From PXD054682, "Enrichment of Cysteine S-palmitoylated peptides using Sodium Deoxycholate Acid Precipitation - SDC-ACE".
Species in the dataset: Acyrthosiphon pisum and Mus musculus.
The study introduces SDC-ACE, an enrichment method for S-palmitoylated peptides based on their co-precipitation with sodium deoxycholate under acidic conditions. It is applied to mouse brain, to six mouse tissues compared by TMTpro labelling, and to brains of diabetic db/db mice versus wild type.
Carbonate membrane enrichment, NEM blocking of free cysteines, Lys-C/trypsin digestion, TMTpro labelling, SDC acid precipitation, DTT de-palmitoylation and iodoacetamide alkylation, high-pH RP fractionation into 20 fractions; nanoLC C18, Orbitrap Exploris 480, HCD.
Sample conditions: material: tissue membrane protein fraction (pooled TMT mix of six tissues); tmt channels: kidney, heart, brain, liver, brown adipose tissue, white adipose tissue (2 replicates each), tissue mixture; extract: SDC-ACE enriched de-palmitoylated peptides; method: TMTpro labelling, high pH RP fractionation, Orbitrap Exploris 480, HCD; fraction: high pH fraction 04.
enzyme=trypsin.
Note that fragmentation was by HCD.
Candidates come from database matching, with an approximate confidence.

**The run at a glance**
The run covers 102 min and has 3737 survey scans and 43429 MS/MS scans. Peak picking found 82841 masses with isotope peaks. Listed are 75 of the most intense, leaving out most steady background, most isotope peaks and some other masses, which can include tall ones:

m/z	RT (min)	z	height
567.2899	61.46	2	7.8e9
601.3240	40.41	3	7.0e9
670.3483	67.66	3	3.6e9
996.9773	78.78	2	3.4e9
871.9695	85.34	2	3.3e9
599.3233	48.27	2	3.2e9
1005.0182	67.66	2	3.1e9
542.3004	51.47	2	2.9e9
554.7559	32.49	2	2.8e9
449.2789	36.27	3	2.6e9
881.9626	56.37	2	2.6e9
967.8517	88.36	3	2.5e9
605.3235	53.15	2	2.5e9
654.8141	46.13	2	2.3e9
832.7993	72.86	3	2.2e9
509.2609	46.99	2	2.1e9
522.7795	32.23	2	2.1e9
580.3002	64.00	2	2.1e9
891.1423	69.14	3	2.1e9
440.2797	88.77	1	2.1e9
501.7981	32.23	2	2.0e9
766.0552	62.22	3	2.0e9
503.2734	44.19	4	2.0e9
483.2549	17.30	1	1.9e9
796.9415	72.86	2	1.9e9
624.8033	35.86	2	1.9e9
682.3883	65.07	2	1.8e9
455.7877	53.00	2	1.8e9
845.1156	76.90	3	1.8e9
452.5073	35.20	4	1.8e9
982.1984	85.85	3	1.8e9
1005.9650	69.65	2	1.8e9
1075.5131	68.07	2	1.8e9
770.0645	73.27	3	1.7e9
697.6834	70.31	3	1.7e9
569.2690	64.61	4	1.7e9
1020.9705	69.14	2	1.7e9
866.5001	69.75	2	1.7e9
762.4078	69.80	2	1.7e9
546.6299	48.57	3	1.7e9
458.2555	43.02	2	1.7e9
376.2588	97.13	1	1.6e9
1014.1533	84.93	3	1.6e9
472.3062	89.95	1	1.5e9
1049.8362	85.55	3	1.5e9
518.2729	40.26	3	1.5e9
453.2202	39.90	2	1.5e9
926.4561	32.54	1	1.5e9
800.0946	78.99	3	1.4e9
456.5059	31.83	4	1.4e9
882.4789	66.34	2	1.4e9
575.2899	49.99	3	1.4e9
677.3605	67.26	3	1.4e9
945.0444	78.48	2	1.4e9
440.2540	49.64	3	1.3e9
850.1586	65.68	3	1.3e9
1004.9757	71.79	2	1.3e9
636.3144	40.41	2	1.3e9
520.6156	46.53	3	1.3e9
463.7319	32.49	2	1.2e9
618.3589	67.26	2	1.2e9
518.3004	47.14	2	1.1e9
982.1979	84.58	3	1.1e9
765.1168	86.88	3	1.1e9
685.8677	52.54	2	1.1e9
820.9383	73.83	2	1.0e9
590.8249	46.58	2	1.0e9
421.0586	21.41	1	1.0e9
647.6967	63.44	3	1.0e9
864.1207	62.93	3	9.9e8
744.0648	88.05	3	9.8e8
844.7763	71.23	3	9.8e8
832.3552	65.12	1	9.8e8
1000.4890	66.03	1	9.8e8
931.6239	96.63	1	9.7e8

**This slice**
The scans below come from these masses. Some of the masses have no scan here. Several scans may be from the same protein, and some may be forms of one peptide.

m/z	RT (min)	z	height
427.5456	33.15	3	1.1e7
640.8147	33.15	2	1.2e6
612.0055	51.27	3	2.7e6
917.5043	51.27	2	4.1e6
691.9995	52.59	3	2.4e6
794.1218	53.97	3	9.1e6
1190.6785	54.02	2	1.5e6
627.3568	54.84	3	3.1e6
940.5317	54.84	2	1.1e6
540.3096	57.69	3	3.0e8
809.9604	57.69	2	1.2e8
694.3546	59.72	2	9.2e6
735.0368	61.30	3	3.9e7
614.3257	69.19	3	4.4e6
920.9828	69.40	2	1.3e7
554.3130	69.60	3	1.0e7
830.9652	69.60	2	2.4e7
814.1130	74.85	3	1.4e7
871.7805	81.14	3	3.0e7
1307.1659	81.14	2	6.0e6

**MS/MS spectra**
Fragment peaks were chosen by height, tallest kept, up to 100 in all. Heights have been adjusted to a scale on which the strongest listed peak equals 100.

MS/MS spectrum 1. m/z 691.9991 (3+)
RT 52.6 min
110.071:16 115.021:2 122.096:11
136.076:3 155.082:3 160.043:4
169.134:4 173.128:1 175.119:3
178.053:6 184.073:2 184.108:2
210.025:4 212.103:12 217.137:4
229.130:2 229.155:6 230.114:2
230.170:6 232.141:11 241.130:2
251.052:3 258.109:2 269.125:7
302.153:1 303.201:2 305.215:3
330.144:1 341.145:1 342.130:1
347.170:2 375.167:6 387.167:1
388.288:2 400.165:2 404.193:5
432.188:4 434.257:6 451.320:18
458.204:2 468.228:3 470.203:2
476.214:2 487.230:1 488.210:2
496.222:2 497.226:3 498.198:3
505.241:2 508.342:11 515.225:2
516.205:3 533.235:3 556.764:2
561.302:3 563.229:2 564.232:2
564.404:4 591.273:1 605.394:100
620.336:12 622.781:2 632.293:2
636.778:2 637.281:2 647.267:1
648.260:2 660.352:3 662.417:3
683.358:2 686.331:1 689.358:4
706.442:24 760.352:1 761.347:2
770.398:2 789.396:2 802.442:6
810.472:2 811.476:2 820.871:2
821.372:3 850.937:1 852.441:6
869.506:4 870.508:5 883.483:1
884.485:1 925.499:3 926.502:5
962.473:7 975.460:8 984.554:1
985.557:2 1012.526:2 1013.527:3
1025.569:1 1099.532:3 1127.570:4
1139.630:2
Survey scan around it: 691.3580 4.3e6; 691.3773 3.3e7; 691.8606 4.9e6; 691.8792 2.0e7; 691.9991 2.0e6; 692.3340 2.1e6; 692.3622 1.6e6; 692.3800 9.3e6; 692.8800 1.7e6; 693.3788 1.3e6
Top candidate: (+304.21)-EPEEADHC(+57.02)IQTLDGR
Probability correct: 0.99
Protein: 17S U2 SnRNP complex component HTATSF1 (Htatsf1, Q8BGC0)
Assigned peaks: 110.071 is imm(H), 232.141 is y2, 975.460 is b6, 962.473 is y8, 434.257 is b1, 802.442 is y7, 689.358 is y6, 305.215 is cleaved tag, 175.119 is y1, 821.372 is y14 2+ 13C, 1099.532 is y9, 561.302 is y5, 660.352 is b3, 556.764 is b7 2+, 789.396 is b4, 637.281 is b8 2+ 13C, 636.778 is b8 2+, 820.871 is y14 2+, 347.170 is y3, 330.144 is y3-NH3

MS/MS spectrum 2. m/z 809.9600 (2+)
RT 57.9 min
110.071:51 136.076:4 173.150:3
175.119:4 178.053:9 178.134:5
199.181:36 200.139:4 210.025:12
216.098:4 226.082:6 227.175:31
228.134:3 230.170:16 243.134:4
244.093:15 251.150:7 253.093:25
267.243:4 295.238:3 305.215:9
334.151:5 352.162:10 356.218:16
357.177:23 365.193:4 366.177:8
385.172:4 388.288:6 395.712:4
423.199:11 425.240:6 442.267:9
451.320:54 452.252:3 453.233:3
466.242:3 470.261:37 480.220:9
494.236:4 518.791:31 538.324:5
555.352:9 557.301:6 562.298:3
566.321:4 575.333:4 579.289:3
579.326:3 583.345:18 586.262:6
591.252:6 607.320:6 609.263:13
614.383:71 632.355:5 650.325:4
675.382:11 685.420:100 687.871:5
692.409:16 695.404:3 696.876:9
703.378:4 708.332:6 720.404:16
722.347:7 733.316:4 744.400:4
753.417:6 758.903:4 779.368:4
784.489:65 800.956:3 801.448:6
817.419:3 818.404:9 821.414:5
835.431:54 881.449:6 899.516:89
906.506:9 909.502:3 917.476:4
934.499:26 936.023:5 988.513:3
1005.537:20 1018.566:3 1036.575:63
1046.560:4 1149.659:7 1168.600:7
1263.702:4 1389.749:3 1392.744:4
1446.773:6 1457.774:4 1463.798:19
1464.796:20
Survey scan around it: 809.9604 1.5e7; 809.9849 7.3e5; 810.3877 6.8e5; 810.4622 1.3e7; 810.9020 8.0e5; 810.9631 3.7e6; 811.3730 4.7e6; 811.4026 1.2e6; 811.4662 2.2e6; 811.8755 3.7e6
Top candidate: IIENLHDVAYK(+304.21)
Probability correct: 0.99
Protein: Cytochrome b-c1 complex subunit 2, mitochondrial (Uqcrc2, Q9DB77)
Assigned peaks: 685.420 is y3, 899.516 is y5, 614.383 is y2, 784.489 is y4, 1036.575 is y6, 835.431 is b7, 451.320 is y1, 110.071 is imm(H), 470.261 is b4, 199.181 is a2, 518.791 is y6 2+, 227.175 is b2, 934.499 is b8, 253.093 is internal HD, 357.177 is internal IEN, 1005.537 is b9, 583.345 is b5, 356.218 is b3, 720.404 is b6, 692.409 is a6, 244.093 is internal EN, 423.199 is internal HDVA, 352.162 is internal HDV, 305.215 is cleaved tag, 480.220 is internal NLHD, 818.404 is b7-NH3, 442.267 is a4, 555.352 is a5, 906.506 is a8, 696.876 is y9 2+, 366.177 is internal LHD, 1149.659 is y7, 251.150 is internal LH, 1168.600 is b10, 226.082 is internal EN-H2O, 753.417 is y10 2+, 801.448 is p-NH3 2+, 632.355 is y8 2+, 687.871 is y9-H2O 2+, 494.236 is internal ENLH, 365.193 is internal NLH, 243.134 is internal IE, 200.139 is internal NL-CO, 917.476 is b8-NH3, 136.076 is imm(Y), 1263.702 is y8, 566.321 is b5-NH3, 575.333 is y7 2+, 1392.744 is y9, 216.098 is internal EN-CO, 703.378 is b6-NH3, 800.956 is p-H2O 2+, 988.513 is b9-NH3, 453.233 is b4-NH3, 1018.566 is y6-H2O, 817.419 is b7-H2O, 228.134 is internal NL, 452.252 is b4-H2O

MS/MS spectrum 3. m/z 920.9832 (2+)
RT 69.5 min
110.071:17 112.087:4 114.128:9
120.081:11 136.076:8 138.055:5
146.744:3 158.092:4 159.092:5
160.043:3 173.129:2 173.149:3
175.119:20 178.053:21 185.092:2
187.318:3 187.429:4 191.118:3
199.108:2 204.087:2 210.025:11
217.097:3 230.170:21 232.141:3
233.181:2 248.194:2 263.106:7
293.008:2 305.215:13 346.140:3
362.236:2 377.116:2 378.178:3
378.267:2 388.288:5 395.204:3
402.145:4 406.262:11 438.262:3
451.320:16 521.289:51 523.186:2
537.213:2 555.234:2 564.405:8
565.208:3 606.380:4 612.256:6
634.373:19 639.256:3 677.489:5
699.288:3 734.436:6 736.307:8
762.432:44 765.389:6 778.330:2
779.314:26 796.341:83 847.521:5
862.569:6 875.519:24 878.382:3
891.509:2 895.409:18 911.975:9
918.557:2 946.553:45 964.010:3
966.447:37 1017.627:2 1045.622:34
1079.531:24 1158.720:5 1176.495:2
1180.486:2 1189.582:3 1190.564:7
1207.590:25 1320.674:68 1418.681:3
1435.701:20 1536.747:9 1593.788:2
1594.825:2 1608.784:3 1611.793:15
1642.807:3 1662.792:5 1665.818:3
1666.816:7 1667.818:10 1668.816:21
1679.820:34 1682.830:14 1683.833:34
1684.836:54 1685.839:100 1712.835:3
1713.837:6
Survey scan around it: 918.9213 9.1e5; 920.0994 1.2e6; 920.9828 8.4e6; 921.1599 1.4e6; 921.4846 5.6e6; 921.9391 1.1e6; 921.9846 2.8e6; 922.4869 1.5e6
Top candidate: (+304.21)-TDIQIAVPSGC(+57.02)YGR
Probability correct: 0.99
Protein: Deoxyuridine 5'-triphosphate nucleotidohydrolase (Dut, Q9CQ43)
Assigned peaks: 796.341 is y7, 1320.674 is y12, 521.289 is b2, 946.553 is b6, 762.432 is b4, 966.447 is y9, 1045.622 is b7, 779.314 is y7-NH3, 1207.590 is y11, 875.519 is b5, 1079.531 is y10, 1435.701 is y13, 175.119 is y1, 634.373 is b3, 895.409 is y8, 305.215 is cleaved tag, 406.262 is b1, 911.975 is p-H2O 2+, 136.076 is imm(Y), 1190.564 is y11-NH3, 734.436 is a4, 612.256 is y5, 847.521 is a5, 112.087 is imm(R-NH3), 158.092 is y1-NH3, 606.380 is a3, 402.145 is internal PSGC(+57.02), 699.288 is y6, 1418.681 is y13-NH3, 232.141 is y2, 878.382 is y8-NH3, 1189.582 is y11-H2O, 565.208 is internal PSGC(+57.02)Y, 378.178 is y3-NH3, 395.204 is y3, 185.092 is internal PS, 918.557 is a6, 378.267 is a1, 778.330 is y7-H2O, 1017.627 is a7, 555.234 is y4

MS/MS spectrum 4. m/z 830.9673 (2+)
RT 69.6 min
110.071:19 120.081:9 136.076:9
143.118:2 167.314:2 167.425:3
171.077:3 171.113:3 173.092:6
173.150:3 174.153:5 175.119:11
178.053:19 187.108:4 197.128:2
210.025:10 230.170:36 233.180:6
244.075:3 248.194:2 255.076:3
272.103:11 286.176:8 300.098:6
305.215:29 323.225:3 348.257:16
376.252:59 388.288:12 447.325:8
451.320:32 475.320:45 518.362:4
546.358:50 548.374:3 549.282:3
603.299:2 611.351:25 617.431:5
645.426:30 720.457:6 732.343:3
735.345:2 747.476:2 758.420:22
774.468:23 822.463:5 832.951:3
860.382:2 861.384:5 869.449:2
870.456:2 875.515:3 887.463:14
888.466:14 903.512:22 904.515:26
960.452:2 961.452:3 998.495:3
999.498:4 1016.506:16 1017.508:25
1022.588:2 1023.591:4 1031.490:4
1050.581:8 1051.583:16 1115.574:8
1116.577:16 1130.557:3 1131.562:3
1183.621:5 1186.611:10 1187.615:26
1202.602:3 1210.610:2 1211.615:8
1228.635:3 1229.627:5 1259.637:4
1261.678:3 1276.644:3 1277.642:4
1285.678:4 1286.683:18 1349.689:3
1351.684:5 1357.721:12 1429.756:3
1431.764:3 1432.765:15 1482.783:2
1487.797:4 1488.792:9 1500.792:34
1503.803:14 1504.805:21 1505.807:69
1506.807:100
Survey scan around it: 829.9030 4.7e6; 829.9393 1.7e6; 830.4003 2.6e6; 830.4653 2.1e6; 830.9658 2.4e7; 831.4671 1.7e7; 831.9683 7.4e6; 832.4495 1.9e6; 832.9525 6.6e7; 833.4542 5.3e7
Top candidate: (+304.21)-AVAVEEFC(+57.02)K(+304.21)
Probability correct: 0.99
Protein: Palmitoyl-protein thioesterase ABHD10, mitochondrial (Abhd10, Q6PE15)
Assigned peaks: 376.252 is b1, 546.358 is b3, 475.320 is b2, 451.320 is y1, 645.426 is b4, 305.215 is cleaved tag, 611.351 is y2, 774.468 is b5, 758.420 is y3, 903.512 is b6, 1016.506 is y5, 348.257 is a1, 888.466 is y4 13C, 887.463 is y4, 1186.611 is y7, 120.081 is imm(F), 1115.574 is y6, 447.325 is a2, 1050.581 is b7, 617.431 is a4, 1285.678 is y8, 518.362 is a3, 875.515 is a6, 549.282 is y6-H2O 2+, 998.495 is y5-H2O, 870.456 is y4-H2O 13C, 1022.588 is a7, 1210.610 is b8, 869.449 is y4-H2O

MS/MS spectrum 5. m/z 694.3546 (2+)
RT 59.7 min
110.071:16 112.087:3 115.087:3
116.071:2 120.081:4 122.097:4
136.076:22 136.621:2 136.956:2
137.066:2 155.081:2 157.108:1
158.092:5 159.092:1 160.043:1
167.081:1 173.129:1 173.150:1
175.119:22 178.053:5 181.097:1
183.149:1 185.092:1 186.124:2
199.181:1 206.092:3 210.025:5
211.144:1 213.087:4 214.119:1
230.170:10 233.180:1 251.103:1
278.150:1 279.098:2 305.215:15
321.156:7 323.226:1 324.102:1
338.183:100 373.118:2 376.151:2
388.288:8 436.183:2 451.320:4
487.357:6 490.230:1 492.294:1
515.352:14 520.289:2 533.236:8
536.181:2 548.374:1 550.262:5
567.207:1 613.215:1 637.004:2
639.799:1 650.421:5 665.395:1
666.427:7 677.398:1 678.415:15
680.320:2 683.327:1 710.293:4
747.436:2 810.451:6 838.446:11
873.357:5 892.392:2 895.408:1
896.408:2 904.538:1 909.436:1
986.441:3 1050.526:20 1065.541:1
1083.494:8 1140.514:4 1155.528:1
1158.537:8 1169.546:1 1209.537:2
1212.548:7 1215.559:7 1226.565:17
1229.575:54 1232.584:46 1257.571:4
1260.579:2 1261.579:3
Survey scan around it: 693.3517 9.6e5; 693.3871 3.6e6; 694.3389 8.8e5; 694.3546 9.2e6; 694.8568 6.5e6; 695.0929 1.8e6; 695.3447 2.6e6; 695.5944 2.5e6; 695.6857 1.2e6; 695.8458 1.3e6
Top candidate: (+304.21)-PLYC(+57.02)PDYR
Probability correct: 0.99
Protein: Cytochrome b-c1 complex subunit 2, mitochondrial (Uqcrc2, Q9DB77)
Assigned peaks: 338.183 is y2, 136.076 is imm(Y), 175.119 is y1, 1050.526 is b6, 678.415 is b3, 305.215 is cleaved tag, 515.352 is b2, 838.446 is b4, 533.236 is y4-NH3, 321.156 is y2-NH3, 810.451 is a4, 487.357 is a2, 550.262 is y4, 650.421 is a3, 873.357 is y6, 158.092 is y1-NH3, 710.293 is y5, 213.087 is internal PD, 986.441 is y7, 112.087 is imm(R-NH3), 373.118 is internal C(+57.02)PD, 436.183 is y3-NH3, 376.151 is internal PDY, 279.098 is internal DY, 536.181 is internal YC(+57.02)PD, 157.108 is y1-H2O, 324.102 is internal YC(+57.02), 185.092 is internal PD-CO, 251.103 is internal DY-CO

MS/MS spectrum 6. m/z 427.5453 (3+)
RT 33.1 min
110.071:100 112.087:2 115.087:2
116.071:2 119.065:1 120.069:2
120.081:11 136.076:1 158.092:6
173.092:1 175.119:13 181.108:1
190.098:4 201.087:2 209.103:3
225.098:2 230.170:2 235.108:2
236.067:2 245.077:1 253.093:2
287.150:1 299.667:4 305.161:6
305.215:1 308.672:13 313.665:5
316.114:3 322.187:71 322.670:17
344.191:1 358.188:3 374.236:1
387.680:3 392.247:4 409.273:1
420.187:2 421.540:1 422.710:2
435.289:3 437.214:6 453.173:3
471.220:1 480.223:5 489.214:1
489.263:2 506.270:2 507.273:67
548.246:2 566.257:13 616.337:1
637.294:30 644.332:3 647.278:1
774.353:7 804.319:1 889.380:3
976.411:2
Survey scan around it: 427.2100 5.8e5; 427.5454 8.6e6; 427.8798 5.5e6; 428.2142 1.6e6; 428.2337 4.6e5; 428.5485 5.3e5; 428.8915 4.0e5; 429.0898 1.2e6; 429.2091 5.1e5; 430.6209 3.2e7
Top candidate: (+304.21)-SDHAEDFR
Probability correct: 0.99
Protein: Peroxiredoxin-2 (Prdx2, Q61171)
Assigned peaks: 110.071 is imm(H), 322.187 is y2, 507.273 is b2, 637.294 is y5, 322.670 is b3 2+, 566.257 is y4, 175.119 is y1, 120.081 is imm(F), 774.353 is y6, 305.161 is y2-NH3, 437.214 is y3, 158.092 is y1-NH3, 313.665 is b3-H2O 2+, 480.223 is b6 2+, 392.247 is b1, 387.680 is y6 2+, 358.188 is b4 2+, 889.380 is y7, 453.173 is internal DHAE, 316.114 is internal AED, 644.332 is b3, 209.103 is internal HA, 548.246 is y4-H2O, 112.087 is imm(R-NH3), 422.710 is b5 2+, 253.093 is internal DH, 489.263 is b2-H2O, 201.087 is internal AE, 420.187 is y3-NH3, 225.098 is internal DH-CO, 245.077 is internal ED, 173.092 is internal AE-CO, 305.215 is cleaved tag, 181.108 is internal HA-CO, 616.337 is a3, 421.540 is p-H2O 3+, 471.220 is b6-H2O 2+

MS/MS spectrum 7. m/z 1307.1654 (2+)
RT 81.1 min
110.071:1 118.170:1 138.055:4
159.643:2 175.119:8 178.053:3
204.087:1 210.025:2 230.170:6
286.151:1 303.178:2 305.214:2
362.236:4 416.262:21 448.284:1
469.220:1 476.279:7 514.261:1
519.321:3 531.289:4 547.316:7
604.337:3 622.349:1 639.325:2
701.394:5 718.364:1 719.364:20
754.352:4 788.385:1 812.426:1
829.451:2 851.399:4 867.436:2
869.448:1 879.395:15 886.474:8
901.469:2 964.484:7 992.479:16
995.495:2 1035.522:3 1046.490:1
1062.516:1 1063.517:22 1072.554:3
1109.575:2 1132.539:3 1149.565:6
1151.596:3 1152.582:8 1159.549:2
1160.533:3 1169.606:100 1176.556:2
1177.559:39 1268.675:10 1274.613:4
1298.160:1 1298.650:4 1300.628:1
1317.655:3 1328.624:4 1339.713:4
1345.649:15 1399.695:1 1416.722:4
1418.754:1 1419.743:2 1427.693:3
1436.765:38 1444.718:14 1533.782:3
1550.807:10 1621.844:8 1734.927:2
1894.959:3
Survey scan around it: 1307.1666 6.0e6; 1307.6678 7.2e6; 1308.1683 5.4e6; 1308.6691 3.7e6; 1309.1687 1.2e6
Top candidate: (+304.21)-GNAGDC(+57.02)LANPAVPWGQGIDIQR
Probability correct: 0.99
Protein: Glutamate receptor 1 (Gria1, P23818)
Assigned peaks: 1169.606 is y10, 1177.559 is b9, 1436.765 is y13, 1063.517 is b8, 416.262 is y3, 719.364 is b5, 992.479 is b7, 1345.649 is b11, 879.395 is b6, 1444.718 is b12, 1268.675 is y11, 1550.807 is y14, 1152.582 is y10-NH3, 1621.844 is y15, 886.474 is y8, 175.119 is y1, 476.279 is b2, 964.484 is a7, 547.316 is b3, 1149.565 is a9, 701.394 is y6, 851.399 is a6, 1328.624 is b11-NH3, 1339.713 is y12, 1298.650 is p-NH3 2+, 1416.722 is a12, 362.236 is b1, 531.289 is y4, 1274.613 is b10, 1160.533 is b9-NH3, 1072.554 is y9, 1317.655 is a11, 604.337 is b4, 1151.596 is y10-H2O, 519.321 is a3, 1894.959 is y17, 1427.693 is b12-NH3, 1035.522 is a8, 1533.782 is y14-NH3, 303.178 is y2, 305.214 is cleaved tag, 639.325 is internal PWGQGI, 1419.743 is y13-NH3, 829.451 is y7, 1734.927 is y16, 1159.549 is b9-H2O, 448.284 is a2, 514.261 is y4-NH3, 869.448 is y8-NH3, 469.220 is internal PWGQ, 1418.754 is y13-H2O, 1298.160 is p-H2O 2+, 812.426 is y7-NH3, 286.151 is y2-NH3, 1046.490 is b8-NH3

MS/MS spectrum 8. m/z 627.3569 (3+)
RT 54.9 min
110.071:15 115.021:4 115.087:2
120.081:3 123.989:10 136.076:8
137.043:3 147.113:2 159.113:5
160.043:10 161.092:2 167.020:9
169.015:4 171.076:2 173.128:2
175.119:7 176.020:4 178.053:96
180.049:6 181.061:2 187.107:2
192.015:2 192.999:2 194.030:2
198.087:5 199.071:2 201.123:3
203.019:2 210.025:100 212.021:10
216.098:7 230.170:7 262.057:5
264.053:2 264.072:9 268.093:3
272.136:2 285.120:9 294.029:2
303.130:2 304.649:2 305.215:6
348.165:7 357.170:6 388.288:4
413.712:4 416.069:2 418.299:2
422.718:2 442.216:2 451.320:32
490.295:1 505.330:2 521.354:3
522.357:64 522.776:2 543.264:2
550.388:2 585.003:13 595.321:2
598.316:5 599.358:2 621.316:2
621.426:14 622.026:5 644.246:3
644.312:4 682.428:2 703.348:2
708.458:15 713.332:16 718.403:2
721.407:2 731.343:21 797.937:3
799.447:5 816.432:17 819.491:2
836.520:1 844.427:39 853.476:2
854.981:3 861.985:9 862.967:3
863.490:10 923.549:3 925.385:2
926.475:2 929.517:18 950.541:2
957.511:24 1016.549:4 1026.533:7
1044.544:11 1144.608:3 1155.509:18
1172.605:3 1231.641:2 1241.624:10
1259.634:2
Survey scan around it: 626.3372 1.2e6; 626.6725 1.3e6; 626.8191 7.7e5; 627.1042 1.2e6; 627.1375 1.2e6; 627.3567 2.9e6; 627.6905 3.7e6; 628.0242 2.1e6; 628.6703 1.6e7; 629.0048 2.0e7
Top candidate: RGNNTTSLLSQSVAK(+304.21)
Probability correct: 0.99
Protein: Cytochrome b-c1 complex subunit 2, mitochondrial (Uqcrc2, Q9DB77)
Assigned peaks: 522.357 is y2, 844.427 is b8, 451.320 is y1, 957.511 is b9, 731.343 is b7, 929.517 is a9, 816.432 is a8, 713.332 is b7-H2O, 708.458 is y4, 621.426 is y3, 1044.544 is b10, 1241.624 is b12-H2O, 285.120 is internal SQS-H2O, 1026.533 is b10-H2O, 357.170 is b7-H2O 2+, 305.215 is cleaved tag, 1016.549 is a10, 644.312 is b6, 413.712 is b8-H2O 2+, 1144.608 is a11, 923.549 is y6, 1172.605 is b11, 703.348 is a7, 1231.641 is a12, 303.130 is internal SQS, 853.476 is y14-H2O 2+, 1259.634 is b12, 543.264 is b5, 819.491 is y5-NH3, 522.776 is b10 2+, 621.316 is b12-H2O 2+, 422.718 is b8 2+, 442.216 is b4, 272.136 is b5 2+, 505.330 is y2-NH3, 836.520 is y5

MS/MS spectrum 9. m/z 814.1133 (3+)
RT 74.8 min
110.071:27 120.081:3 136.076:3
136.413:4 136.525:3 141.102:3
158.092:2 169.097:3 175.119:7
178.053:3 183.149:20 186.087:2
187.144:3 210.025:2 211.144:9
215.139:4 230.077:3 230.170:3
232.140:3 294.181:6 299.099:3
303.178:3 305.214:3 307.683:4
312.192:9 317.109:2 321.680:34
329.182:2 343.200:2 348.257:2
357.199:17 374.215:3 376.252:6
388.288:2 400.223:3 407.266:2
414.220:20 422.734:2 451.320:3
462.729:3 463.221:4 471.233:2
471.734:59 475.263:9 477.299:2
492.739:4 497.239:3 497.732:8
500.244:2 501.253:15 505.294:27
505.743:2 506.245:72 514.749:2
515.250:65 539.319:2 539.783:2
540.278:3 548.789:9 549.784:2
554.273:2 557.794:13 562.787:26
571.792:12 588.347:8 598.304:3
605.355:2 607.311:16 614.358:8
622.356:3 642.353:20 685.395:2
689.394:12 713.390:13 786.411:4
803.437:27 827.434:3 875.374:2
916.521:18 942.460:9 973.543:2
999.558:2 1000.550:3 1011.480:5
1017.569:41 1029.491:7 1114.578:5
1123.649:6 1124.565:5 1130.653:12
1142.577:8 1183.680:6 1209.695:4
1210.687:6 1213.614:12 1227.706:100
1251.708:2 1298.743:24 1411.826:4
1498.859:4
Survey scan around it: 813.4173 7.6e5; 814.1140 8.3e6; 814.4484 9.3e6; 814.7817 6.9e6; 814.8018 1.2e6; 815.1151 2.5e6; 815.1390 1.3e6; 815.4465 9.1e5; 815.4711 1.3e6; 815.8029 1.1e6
Top candidate: (+304.21)-AEHANDSLAPITLNTITAAGR
Probability correct: 0.99
Protein: Electron transfer flavoprotein subunit alpha, mitochondrial (Etfa, Q99LC5)
Assigned peaks: 1227.706 is y12, 506.245 is b7-H2O 2+, 515.250 is b7 2+, 471.734 is b6 2+, 1017.569 is y10, 321.680 is b3 2+, 803.437 is y8, 505.294 is b2, 110.071 is imm(H), 562.787 is b8-H2O 2+, 1298.743 is y13, 642.353 is b3, 414.220 is b5 2+, 183.149 is internal PI-CO, 916.521 is y9, 357.199 is b4 2+, 607.311 is b9 2+, 713.390 is b4, 1213.614 is b9, 689.394 is y7, 1130.653 is y11, 571.792 is b8 2+, 475.263 is y5, 312.192 is internal PIT, 942.460 is b6, 211.144 is internal PI, 588.347 is y6, 1142.577 is b8, 614.358 is y12 2+, 1029.491 is b7, 175.119 is y1, 1210.687 is y12-NH3, 294.181 is internal PIT-H2O, 376.252 is b1, 1011.480 is b7-H2O, 1114.578 is a8, 1124.565 is b8-H2O, 1411.826 is y14, 463.221 is b6-NH3 2+, 1209.695 is y12-H2O, 786.411 is y8-NH3, 1498.859 is y15, 215.139 is internal IT, 374.215 is y4, 827.434 is b5, 462.729 is b6-H2O 2+, 187.144 is internal IT-CO, 1000.550 is y10-NH3, 598.304 is b9-H2O 2+, 303.178 is y3, 169.097 is internal AP, 230.077 is internal ND, 305.214 is cleaved tag, 232.140 is y2, 299.099 is internal NDS-H2O, 141.102 is internal AP-CO, 477.299 is a2, 685.395 is a4, 329.182 is internal TLN, 317.109 is internal NDS, 158.092 is y1-NH3, 999.558 is y10-H2O, 539.319 is internal PITLN, 605.355 is y12-H2O 2+, 186.087 is internal AN, 348.257 is a1

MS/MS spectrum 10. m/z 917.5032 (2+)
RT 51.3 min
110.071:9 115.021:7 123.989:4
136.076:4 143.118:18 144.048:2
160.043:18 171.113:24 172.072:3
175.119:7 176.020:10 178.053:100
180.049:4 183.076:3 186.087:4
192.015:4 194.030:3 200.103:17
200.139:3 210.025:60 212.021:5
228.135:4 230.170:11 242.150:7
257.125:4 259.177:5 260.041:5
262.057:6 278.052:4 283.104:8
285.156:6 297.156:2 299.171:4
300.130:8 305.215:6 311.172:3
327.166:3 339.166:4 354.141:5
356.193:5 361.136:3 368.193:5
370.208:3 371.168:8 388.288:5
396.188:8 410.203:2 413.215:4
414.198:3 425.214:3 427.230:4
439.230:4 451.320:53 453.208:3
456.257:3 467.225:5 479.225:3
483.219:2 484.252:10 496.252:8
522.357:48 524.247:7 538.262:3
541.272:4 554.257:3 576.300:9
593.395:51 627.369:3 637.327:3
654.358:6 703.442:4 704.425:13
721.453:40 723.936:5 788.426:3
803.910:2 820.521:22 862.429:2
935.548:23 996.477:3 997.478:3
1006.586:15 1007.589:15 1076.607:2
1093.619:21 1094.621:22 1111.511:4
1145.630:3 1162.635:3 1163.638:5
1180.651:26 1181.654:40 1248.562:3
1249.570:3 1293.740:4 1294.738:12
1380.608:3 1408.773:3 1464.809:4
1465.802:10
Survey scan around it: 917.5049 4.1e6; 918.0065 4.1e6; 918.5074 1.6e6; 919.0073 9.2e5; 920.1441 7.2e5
Top candidate: AVAQGNLSSADVQAAK(+304.21)
Probability correct: 0.99
Protein: Cytochrome b-c1 complex subunit 2, mitochondrial (Uqcrc2, Q9DB77)
Assigned peaks: 451.320 is y1, 593.395 is y3, 522.357 is y2, 721.453 is y4, 1180.651 is y9, 171.113 is b2, 935.548 is y6, 1094.621 is y8 13C, 820.521 is y5, 1093.619 is y8, 143.118 is a2, 200.103 is internal AQ, 1007.589 is y7 13C, 1006.586 is y7, 704.425 is y4-NH3, 300.130 is internal QGN, 371.168 is internal AQGN, 242.150 is b3, 524.247 is b6-NH3, 305.215 is cleaved tag, 654.358 is b7, 285.156 is internal GNL, 356.193 is internal VAQG, 299.171 is internal VAQ, 1464.809 is y12, 257.125 is internal AQG, 427.230 is b5, 703.442 is y4-H2O, 541.272 is b6, 228.135 is internal NL, 1293.740 is y10, 186.087 is internal QG, 413.215 is internal QGNL, 637.327 is b7-NH3, 997.478 is b11-H2O 13C, 996.477 is b11-H2O, 370.208 is b4, 200.139 is internal NL-CO, 172.072 is internal GN, 414.198 is internal ADVQ, 1162.635 is y9-H2O, 361.136 is internal SSAD, 788.426 is y13-NH3 2+, 410.203 is b5-NH3

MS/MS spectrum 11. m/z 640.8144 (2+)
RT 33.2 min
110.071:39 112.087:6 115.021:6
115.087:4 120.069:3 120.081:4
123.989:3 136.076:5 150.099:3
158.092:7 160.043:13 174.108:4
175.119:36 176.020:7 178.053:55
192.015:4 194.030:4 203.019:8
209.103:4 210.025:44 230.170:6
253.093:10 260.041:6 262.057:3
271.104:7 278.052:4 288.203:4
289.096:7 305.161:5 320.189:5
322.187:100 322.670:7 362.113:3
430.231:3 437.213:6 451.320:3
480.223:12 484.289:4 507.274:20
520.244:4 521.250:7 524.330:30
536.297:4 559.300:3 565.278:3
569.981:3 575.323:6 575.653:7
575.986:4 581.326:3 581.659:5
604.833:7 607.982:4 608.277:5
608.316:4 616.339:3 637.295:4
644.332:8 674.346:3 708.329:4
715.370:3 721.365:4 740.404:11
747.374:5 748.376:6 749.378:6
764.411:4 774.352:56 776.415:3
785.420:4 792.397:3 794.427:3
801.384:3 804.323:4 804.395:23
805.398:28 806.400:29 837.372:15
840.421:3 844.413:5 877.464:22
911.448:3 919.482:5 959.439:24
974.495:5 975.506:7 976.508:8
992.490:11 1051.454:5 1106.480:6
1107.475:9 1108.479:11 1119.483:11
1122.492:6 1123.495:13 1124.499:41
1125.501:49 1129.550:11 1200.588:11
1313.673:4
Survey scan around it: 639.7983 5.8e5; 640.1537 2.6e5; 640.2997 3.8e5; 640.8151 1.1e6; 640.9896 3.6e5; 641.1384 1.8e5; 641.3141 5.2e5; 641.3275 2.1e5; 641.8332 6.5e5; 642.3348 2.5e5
The same neutral mass as scan 6, at another charge and at about the same time. Recurring here: scan 6's b2, b3, b6 2+, y1, y2, y3, y5 and y6.
Top candidate: (+304.21)-SDHAEDFR
Probability correct: 0.98
Protein: Peroxiredoxin-2 (Prdx2, Q61171)
Assigned peaks: 322.187 is y2, 774.352 is y6, 110.071 is imm(H), 175.119 is y1, 959.439 is b6, 507.274 is b2, 480.223 is b6 2+, 644.332 is b3, 158.092 is y1-NH3, 437.213 is y3, 112.087 is imm(R-NH3), 305.161 is y2-NH3, 844.413 is b5, 120.081 is imm(F), 637.295 is y5, 715.370 is b4, 616.339 is a3

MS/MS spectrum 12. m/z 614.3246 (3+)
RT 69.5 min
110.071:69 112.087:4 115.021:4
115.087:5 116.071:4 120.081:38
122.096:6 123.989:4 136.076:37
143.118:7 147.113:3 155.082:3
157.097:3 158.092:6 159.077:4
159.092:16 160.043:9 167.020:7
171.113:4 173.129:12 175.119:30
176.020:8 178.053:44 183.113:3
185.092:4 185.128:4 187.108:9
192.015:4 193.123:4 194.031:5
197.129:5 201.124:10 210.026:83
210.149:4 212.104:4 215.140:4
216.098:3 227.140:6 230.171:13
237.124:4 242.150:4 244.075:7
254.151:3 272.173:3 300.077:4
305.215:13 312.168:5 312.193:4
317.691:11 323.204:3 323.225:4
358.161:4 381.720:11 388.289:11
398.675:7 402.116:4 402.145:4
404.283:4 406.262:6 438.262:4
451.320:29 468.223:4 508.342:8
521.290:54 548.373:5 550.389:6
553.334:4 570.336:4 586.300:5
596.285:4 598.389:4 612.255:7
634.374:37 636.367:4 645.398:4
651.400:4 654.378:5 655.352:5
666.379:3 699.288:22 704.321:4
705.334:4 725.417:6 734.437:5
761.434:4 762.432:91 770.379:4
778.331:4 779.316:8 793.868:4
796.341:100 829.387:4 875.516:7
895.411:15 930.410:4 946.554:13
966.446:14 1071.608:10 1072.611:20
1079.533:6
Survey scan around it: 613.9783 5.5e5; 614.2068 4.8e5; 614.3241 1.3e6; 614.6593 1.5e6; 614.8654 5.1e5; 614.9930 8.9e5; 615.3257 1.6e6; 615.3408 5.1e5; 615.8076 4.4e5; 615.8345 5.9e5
The same neutral mass as scan 3, in a different charge state and at about the same time. Shared peaks include scan 3's b6, y1, y5, y6, y7, y8, y9 and y10.
Top candidate: (+304.21)-TDIQIAVPSGC(+57.02)YGR
Probability correct: 0.99
Protein: Deoxyuridine 5'-triphosphate nucleotidohydrolase (Dut, Q9CQ43)
Assigned peaks: 796.341 is y7, 762.432 is b4, 521.290 is b2, 634.374 is b3, 136.076 is imm(Y), 175.119 is y1, 699.288 is y6, 895.411 is y8, 966.446 is y9, 946.554 is b6, 305.215 is cleaved tag, 779.316 is y7-NH3, 398.675 is y7 2+, 612.255 is y5, 143.118 is internal AV-CO, 875.516 is b5, 406.262 is b1, 1079.533 is y10, 158.092 is y1-NH3, 197.129 is internal VP, 734.437 is a4, 242.150 is internal IQ, 112.087 is imm(R-NH3), 171.113 is internal AV, 185.128 is internal IA, 778.331 is y7-H2O, 185.092 is internal PS, 402.145 is internal PSGC(+57.02), 157.097 is internal PS-CO

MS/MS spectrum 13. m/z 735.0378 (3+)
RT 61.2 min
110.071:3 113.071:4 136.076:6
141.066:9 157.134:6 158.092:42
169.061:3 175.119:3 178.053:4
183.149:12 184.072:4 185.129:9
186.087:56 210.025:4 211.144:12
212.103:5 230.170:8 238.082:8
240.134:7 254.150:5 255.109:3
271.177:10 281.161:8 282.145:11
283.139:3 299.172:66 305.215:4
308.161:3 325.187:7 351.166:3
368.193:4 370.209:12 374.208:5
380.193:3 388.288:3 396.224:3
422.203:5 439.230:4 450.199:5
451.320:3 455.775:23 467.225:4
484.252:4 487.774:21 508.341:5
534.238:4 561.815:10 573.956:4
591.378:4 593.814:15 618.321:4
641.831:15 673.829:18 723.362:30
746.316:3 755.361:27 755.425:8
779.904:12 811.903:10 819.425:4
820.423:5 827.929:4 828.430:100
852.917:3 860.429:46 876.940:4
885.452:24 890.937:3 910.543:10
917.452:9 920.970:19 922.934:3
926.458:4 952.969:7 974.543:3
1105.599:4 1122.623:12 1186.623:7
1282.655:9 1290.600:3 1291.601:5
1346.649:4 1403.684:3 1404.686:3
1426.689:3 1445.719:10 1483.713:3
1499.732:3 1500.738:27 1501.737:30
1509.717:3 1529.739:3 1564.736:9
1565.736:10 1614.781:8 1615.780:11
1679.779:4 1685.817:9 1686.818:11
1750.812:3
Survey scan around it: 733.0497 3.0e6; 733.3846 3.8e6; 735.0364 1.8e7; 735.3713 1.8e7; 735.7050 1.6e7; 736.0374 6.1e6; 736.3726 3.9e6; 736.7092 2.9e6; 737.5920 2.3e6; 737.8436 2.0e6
Top candidate: NALANPLYC(+57.02)PDYRM(+15.99)GK(+304.21)
Probability correct: 0.99
Protein: Cytochrome b-c1 complex subunit 2, mitochondrial (Uqcrc2, Q9DB77)
Assigned peaks: 828.430 is y11-CH4SO 2+, 299.172 is b3, 186.087 is b2, 860.429 is y11 2+, 158.092 is a2, 723.362 is y9-CH4SO 2+, 755.361 is y9 2+, 885.452 is y12-CH4SO 2+, 455.775 is y5-CH4SO 2+, 487.774 is y5 2+, 920.970 is y13-CH4SO 2+, 673.829 is y8 2+, 641.831 is y8-CH4SO 2+, 593.814 is y7 2+, 779.904 is y10-CH4SO 2+, 1122.623 is y7-CH4SO, 370.209 is b4, 282.145 is b3-NH3, 910.543 is y5-CH4SO, 271.177 is a3, 1445.719 is y9-CH4SO, 561.815 is y7-CH4SO 2+, 811.903 is y10 2+, 917.452 is y12 2+, 1282.655 is y8-CH4SO, 281.161 is b3-H2O, 952.969 is y13 2+, 325.187 is internal NPL, 1186.623 is y7, 136.076 is imm(Y), 374.208 is internal PLY, 508.341 is y2, 534.238 is internal PLYC(+57.02), 467.225 is b5-NH3, 1346.649 is y8, 591.378 is y3-CH4SO, 305.215 is cleaved tag, 484.252 is b5, 974.543 is y5, 451.320 is y1, 1509.717 is y9, 746.316 is internal PLYC(+57.02)PD, 283.139 is internal ANP, 396.224 is internal LANP, 169.061 is b2-NH3

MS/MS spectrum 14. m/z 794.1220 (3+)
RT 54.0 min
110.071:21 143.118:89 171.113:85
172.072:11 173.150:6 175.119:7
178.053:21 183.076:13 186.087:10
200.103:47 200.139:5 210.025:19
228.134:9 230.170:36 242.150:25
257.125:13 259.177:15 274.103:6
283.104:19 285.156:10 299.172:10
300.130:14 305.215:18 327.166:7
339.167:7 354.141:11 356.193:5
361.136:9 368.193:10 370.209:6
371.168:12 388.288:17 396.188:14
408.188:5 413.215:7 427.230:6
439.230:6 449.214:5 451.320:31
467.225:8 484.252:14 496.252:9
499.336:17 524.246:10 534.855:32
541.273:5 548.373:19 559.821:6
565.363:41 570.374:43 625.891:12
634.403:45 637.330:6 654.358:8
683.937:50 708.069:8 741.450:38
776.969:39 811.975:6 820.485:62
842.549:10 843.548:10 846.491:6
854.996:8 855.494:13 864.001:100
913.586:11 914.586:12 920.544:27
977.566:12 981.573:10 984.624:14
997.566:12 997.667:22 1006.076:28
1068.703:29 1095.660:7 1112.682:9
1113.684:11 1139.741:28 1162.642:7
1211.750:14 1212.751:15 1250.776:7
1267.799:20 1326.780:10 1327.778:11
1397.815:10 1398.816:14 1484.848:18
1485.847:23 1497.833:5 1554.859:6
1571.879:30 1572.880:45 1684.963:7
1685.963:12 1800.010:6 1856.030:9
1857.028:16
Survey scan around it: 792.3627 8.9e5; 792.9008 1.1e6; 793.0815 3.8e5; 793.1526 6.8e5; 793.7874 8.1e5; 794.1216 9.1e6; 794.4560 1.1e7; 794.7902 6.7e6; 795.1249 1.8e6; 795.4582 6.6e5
Against scan 10, this peptide measures about 546.35 Da heavier. Shared peaks include scan 10's b2, b3, b4, b5, b6, b7 and y1. Moved by the same mass: scan 10's y2 to 1068.703 (y4 here), y3 to 1139.741 (y5 here), y4 to 1267.799 (y6 here).
Top candidate: AVAQGNLSSADVQAAK(+304.21)NK(+304.21)
Probability correct: 0.99
Protein: Cytochrome b-c1 complex subunit 2, mitochondrial (Uqcrc2, Q9DB77)
Assigned peaks: 864.001 is y11 2+, 143.118 is a2, 171.113 is b2, 820.485 is y10 2+, 683.937 is y7 2+, 200.103 is internal AQ, 634.403 is y6 2+, 570.374 is y5 2+, 565.363 is y2, 776.969 is y9 2+, 741.450 is y8 2+, 534.855 is y4 2+, 451.320 is y1, 1068.703 is y4, 1139.741 is y5, 1006.076 is y14 2+, 920.544 is y12 2+, 242.150 is b3, 997.667 is y3, 1267.799 is y6, 305.215 is cleaved tag, 499.336 is y3 2+, 300.130 is internal QGN, 855.494 is y11-NH3 2+, 257.125 is internal AQG, 371.168 is internal AQGN, 625.891 is y6-NH3 2+, 977.566 is y13 2+, 997.566 is y14-NH3 2+, 172.072 is internal GN, 285.156 is internal GNL, 524.246 is b6-NH3, 299.172 is internal VAQ, 186.087 is internal QG, 361.136 is internal SSAD, 228.134 is internal NL, 854.996 is y11-H2O 2+, 654.358 is b7, 413.215 is internal QGNL, 1250.776 is y6-NH3, 811.975 is y10-NH3 2+, 427.230 is b5, 637.330 is b7-NH3, 370.209 is b4, 274.103 is internal SAD, 541.273 is b6, 356.193 is internal VAQG, 200.139 is internal NL-CO

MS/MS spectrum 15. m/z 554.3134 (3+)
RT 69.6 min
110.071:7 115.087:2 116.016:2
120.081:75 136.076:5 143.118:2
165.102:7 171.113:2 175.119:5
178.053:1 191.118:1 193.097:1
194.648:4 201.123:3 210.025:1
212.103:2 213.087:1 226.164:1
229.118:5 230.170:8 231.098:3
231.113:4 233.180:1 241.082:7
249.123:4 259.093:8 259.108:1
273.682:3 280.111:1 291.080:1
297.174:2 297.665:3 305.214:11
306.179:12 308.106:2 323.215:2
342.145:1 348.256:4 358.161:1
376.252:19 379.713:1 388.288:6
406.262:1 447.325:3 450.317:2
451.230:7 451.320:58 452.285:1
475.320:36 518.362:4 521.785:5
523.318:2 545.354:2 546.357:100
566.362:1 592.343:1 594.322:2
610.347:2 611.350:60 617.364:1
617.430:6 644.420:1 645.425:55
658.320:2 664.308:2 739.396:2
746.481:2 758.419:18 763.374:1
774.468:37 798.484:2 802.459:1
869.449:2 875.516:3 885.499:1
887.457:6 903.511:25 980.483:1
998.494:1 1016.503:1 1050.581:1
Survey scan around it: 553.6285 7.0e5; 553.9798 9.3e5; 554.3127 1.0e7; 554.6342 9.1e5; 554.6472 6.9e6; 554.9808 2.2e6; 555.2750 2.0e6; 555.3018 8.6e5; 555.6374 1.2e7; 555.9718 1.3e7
Same neutral mass as scan 4, in a different charge state and at about the same time. Recurring here: that scan's b5, b6, b7, y1, y2, y3, y4 and y5.
Top candidate: (+304.21)-AVAVEEFC(+57.02)K(+304.21)
Probability correct: 0.99
Protein: Palmitoyl-protein thioesterase ABHD10, mitochondrial (Abhd10, Q6PE15)
Assigned peaks: 546.357 is b3, 120.081 is imm(F), 611.350 is y2, 451.320 is y1, 645.425 is b4, 774.468 is b5, 475.320 is b2, 903.511 is b6, 376.252 is b1, 758.419 is y3, 306.179 is y2 2+, 305.214 is cleaved tag, 259.093 is internal EE, 241.082 is internal EE-H2O, 617.430 is a4, 887.457 is y4, 229.118 is internal VE, 348.256 is a1, 518.362 is a3, 875.516 is a6, 447.325 is a2, 231.098 is internal EE-CO, 201.123 is internal VE-CO, 297.665 is y2-NH3 2+, 869.449 is y4-H2O, 143.118 is internal VA-CO, 171.113 is internal VA, 594.322 is y2-NH3, 308.106 is internal FC(+57.02), 358.161 is internal VEE, 379.713 is y3 2+, 1050.581 is b7, 1016.503 is y5, 998.494 is y5-H2O, 226.164 is y1 2+, 885.499 is b6-H2O, 280.111 is internal FC(+57.02)-CO

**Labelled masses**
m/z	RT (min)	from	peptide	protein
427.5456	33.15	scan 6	(+304.21)-SDHAEDFR	Prdx2
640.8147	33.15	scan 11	(+304.21)-SDHAEDFR	Prdx2
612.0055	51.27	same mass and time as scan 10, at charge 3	AVAQGNLSSADVQAAK(+304.21)	Uqcrc2
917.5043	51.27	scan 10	AVAQGNLSSADVQAAK(+304.21)	Uqcrc2
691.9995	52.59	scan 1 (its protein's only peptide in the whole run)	(+304.21)-EPEEADHC(+57.02)IQTLDGR	Htatsf1 (rests on one peptide)
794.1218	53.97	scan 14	AVAQGNLSSADVQAAK(+304.21)NK(+304.21)	Uqcrc2
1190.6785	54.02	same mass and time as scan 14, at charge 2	AVAQGNLSSADVQAAK(+304.21)NK(+304.21)	Uqcrc2
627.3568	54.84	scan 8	RGNNTTSLLSQSVAK(+304.21)	Uqcrc2
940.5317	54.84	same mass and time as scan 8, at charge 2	RGNNTTSLLSQSVAK(+304.21)	Uqcrc2
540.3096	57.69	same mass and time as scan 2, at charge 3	IIENLHDVAYK(+304.21)	Uqcrc2
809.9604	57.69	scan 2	IIENLHDVAYK(+304.21)	Uqcrc2
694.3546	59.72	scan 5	(+304.21)-PLYC(+57.02)PDYR	Uqcrc2
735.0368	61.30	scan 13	NALANPLYC(+57.02)PDYRM(+15.99)GK(+304.21)	Uqcrc2
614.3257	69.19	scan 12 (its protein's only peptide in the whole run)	(+304.21)-TDIQIAVPSGC(+57.02)YGR	Dut (rests on one peptide)
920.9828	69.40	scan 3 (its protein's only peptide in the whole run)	(+304.21)-TDIQIAVPSGC(+57.02)YGR	Dut (rests on one peptide)
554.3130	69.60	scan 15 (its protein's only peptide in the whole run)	(+304.21)-AVAVEEFC(+57.02)K(+304.21)	Abhd10 (rests on one peptide)
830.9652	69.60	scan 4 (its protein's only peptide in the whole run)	(+304.21)-AVAVEEFC(+57.02)K(+304.21)	Abhd10 (rests on one peptide)
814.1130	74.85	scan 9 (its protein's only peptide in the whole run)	(+304.21)-AEHANDSLAPITLNTITAAGR	Etfa (rests on one peptide)
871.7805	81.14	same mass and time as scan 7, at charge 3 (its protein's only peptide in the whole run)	(+304.21)-GNAGDC(+57.02)LANPAVPWGQGIDIQR	Gria1 (rests on one peptide)
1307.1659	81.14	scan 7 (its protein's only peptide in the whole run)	(+304.21)-GNAGDC(+57.02)LANPAVPWGQGIDIQR	Gria1 (rests on one peptide)

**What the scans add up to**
- Scans 2, 5, 8, 10, 13 and 14: 6 peptides of Cytochrome b-c1 complex subunit 2, mitochondrial (Uqcrc2, Q9DB77). These scans cover residues 173-199, 301-315 and 360-377 of its 453 residues.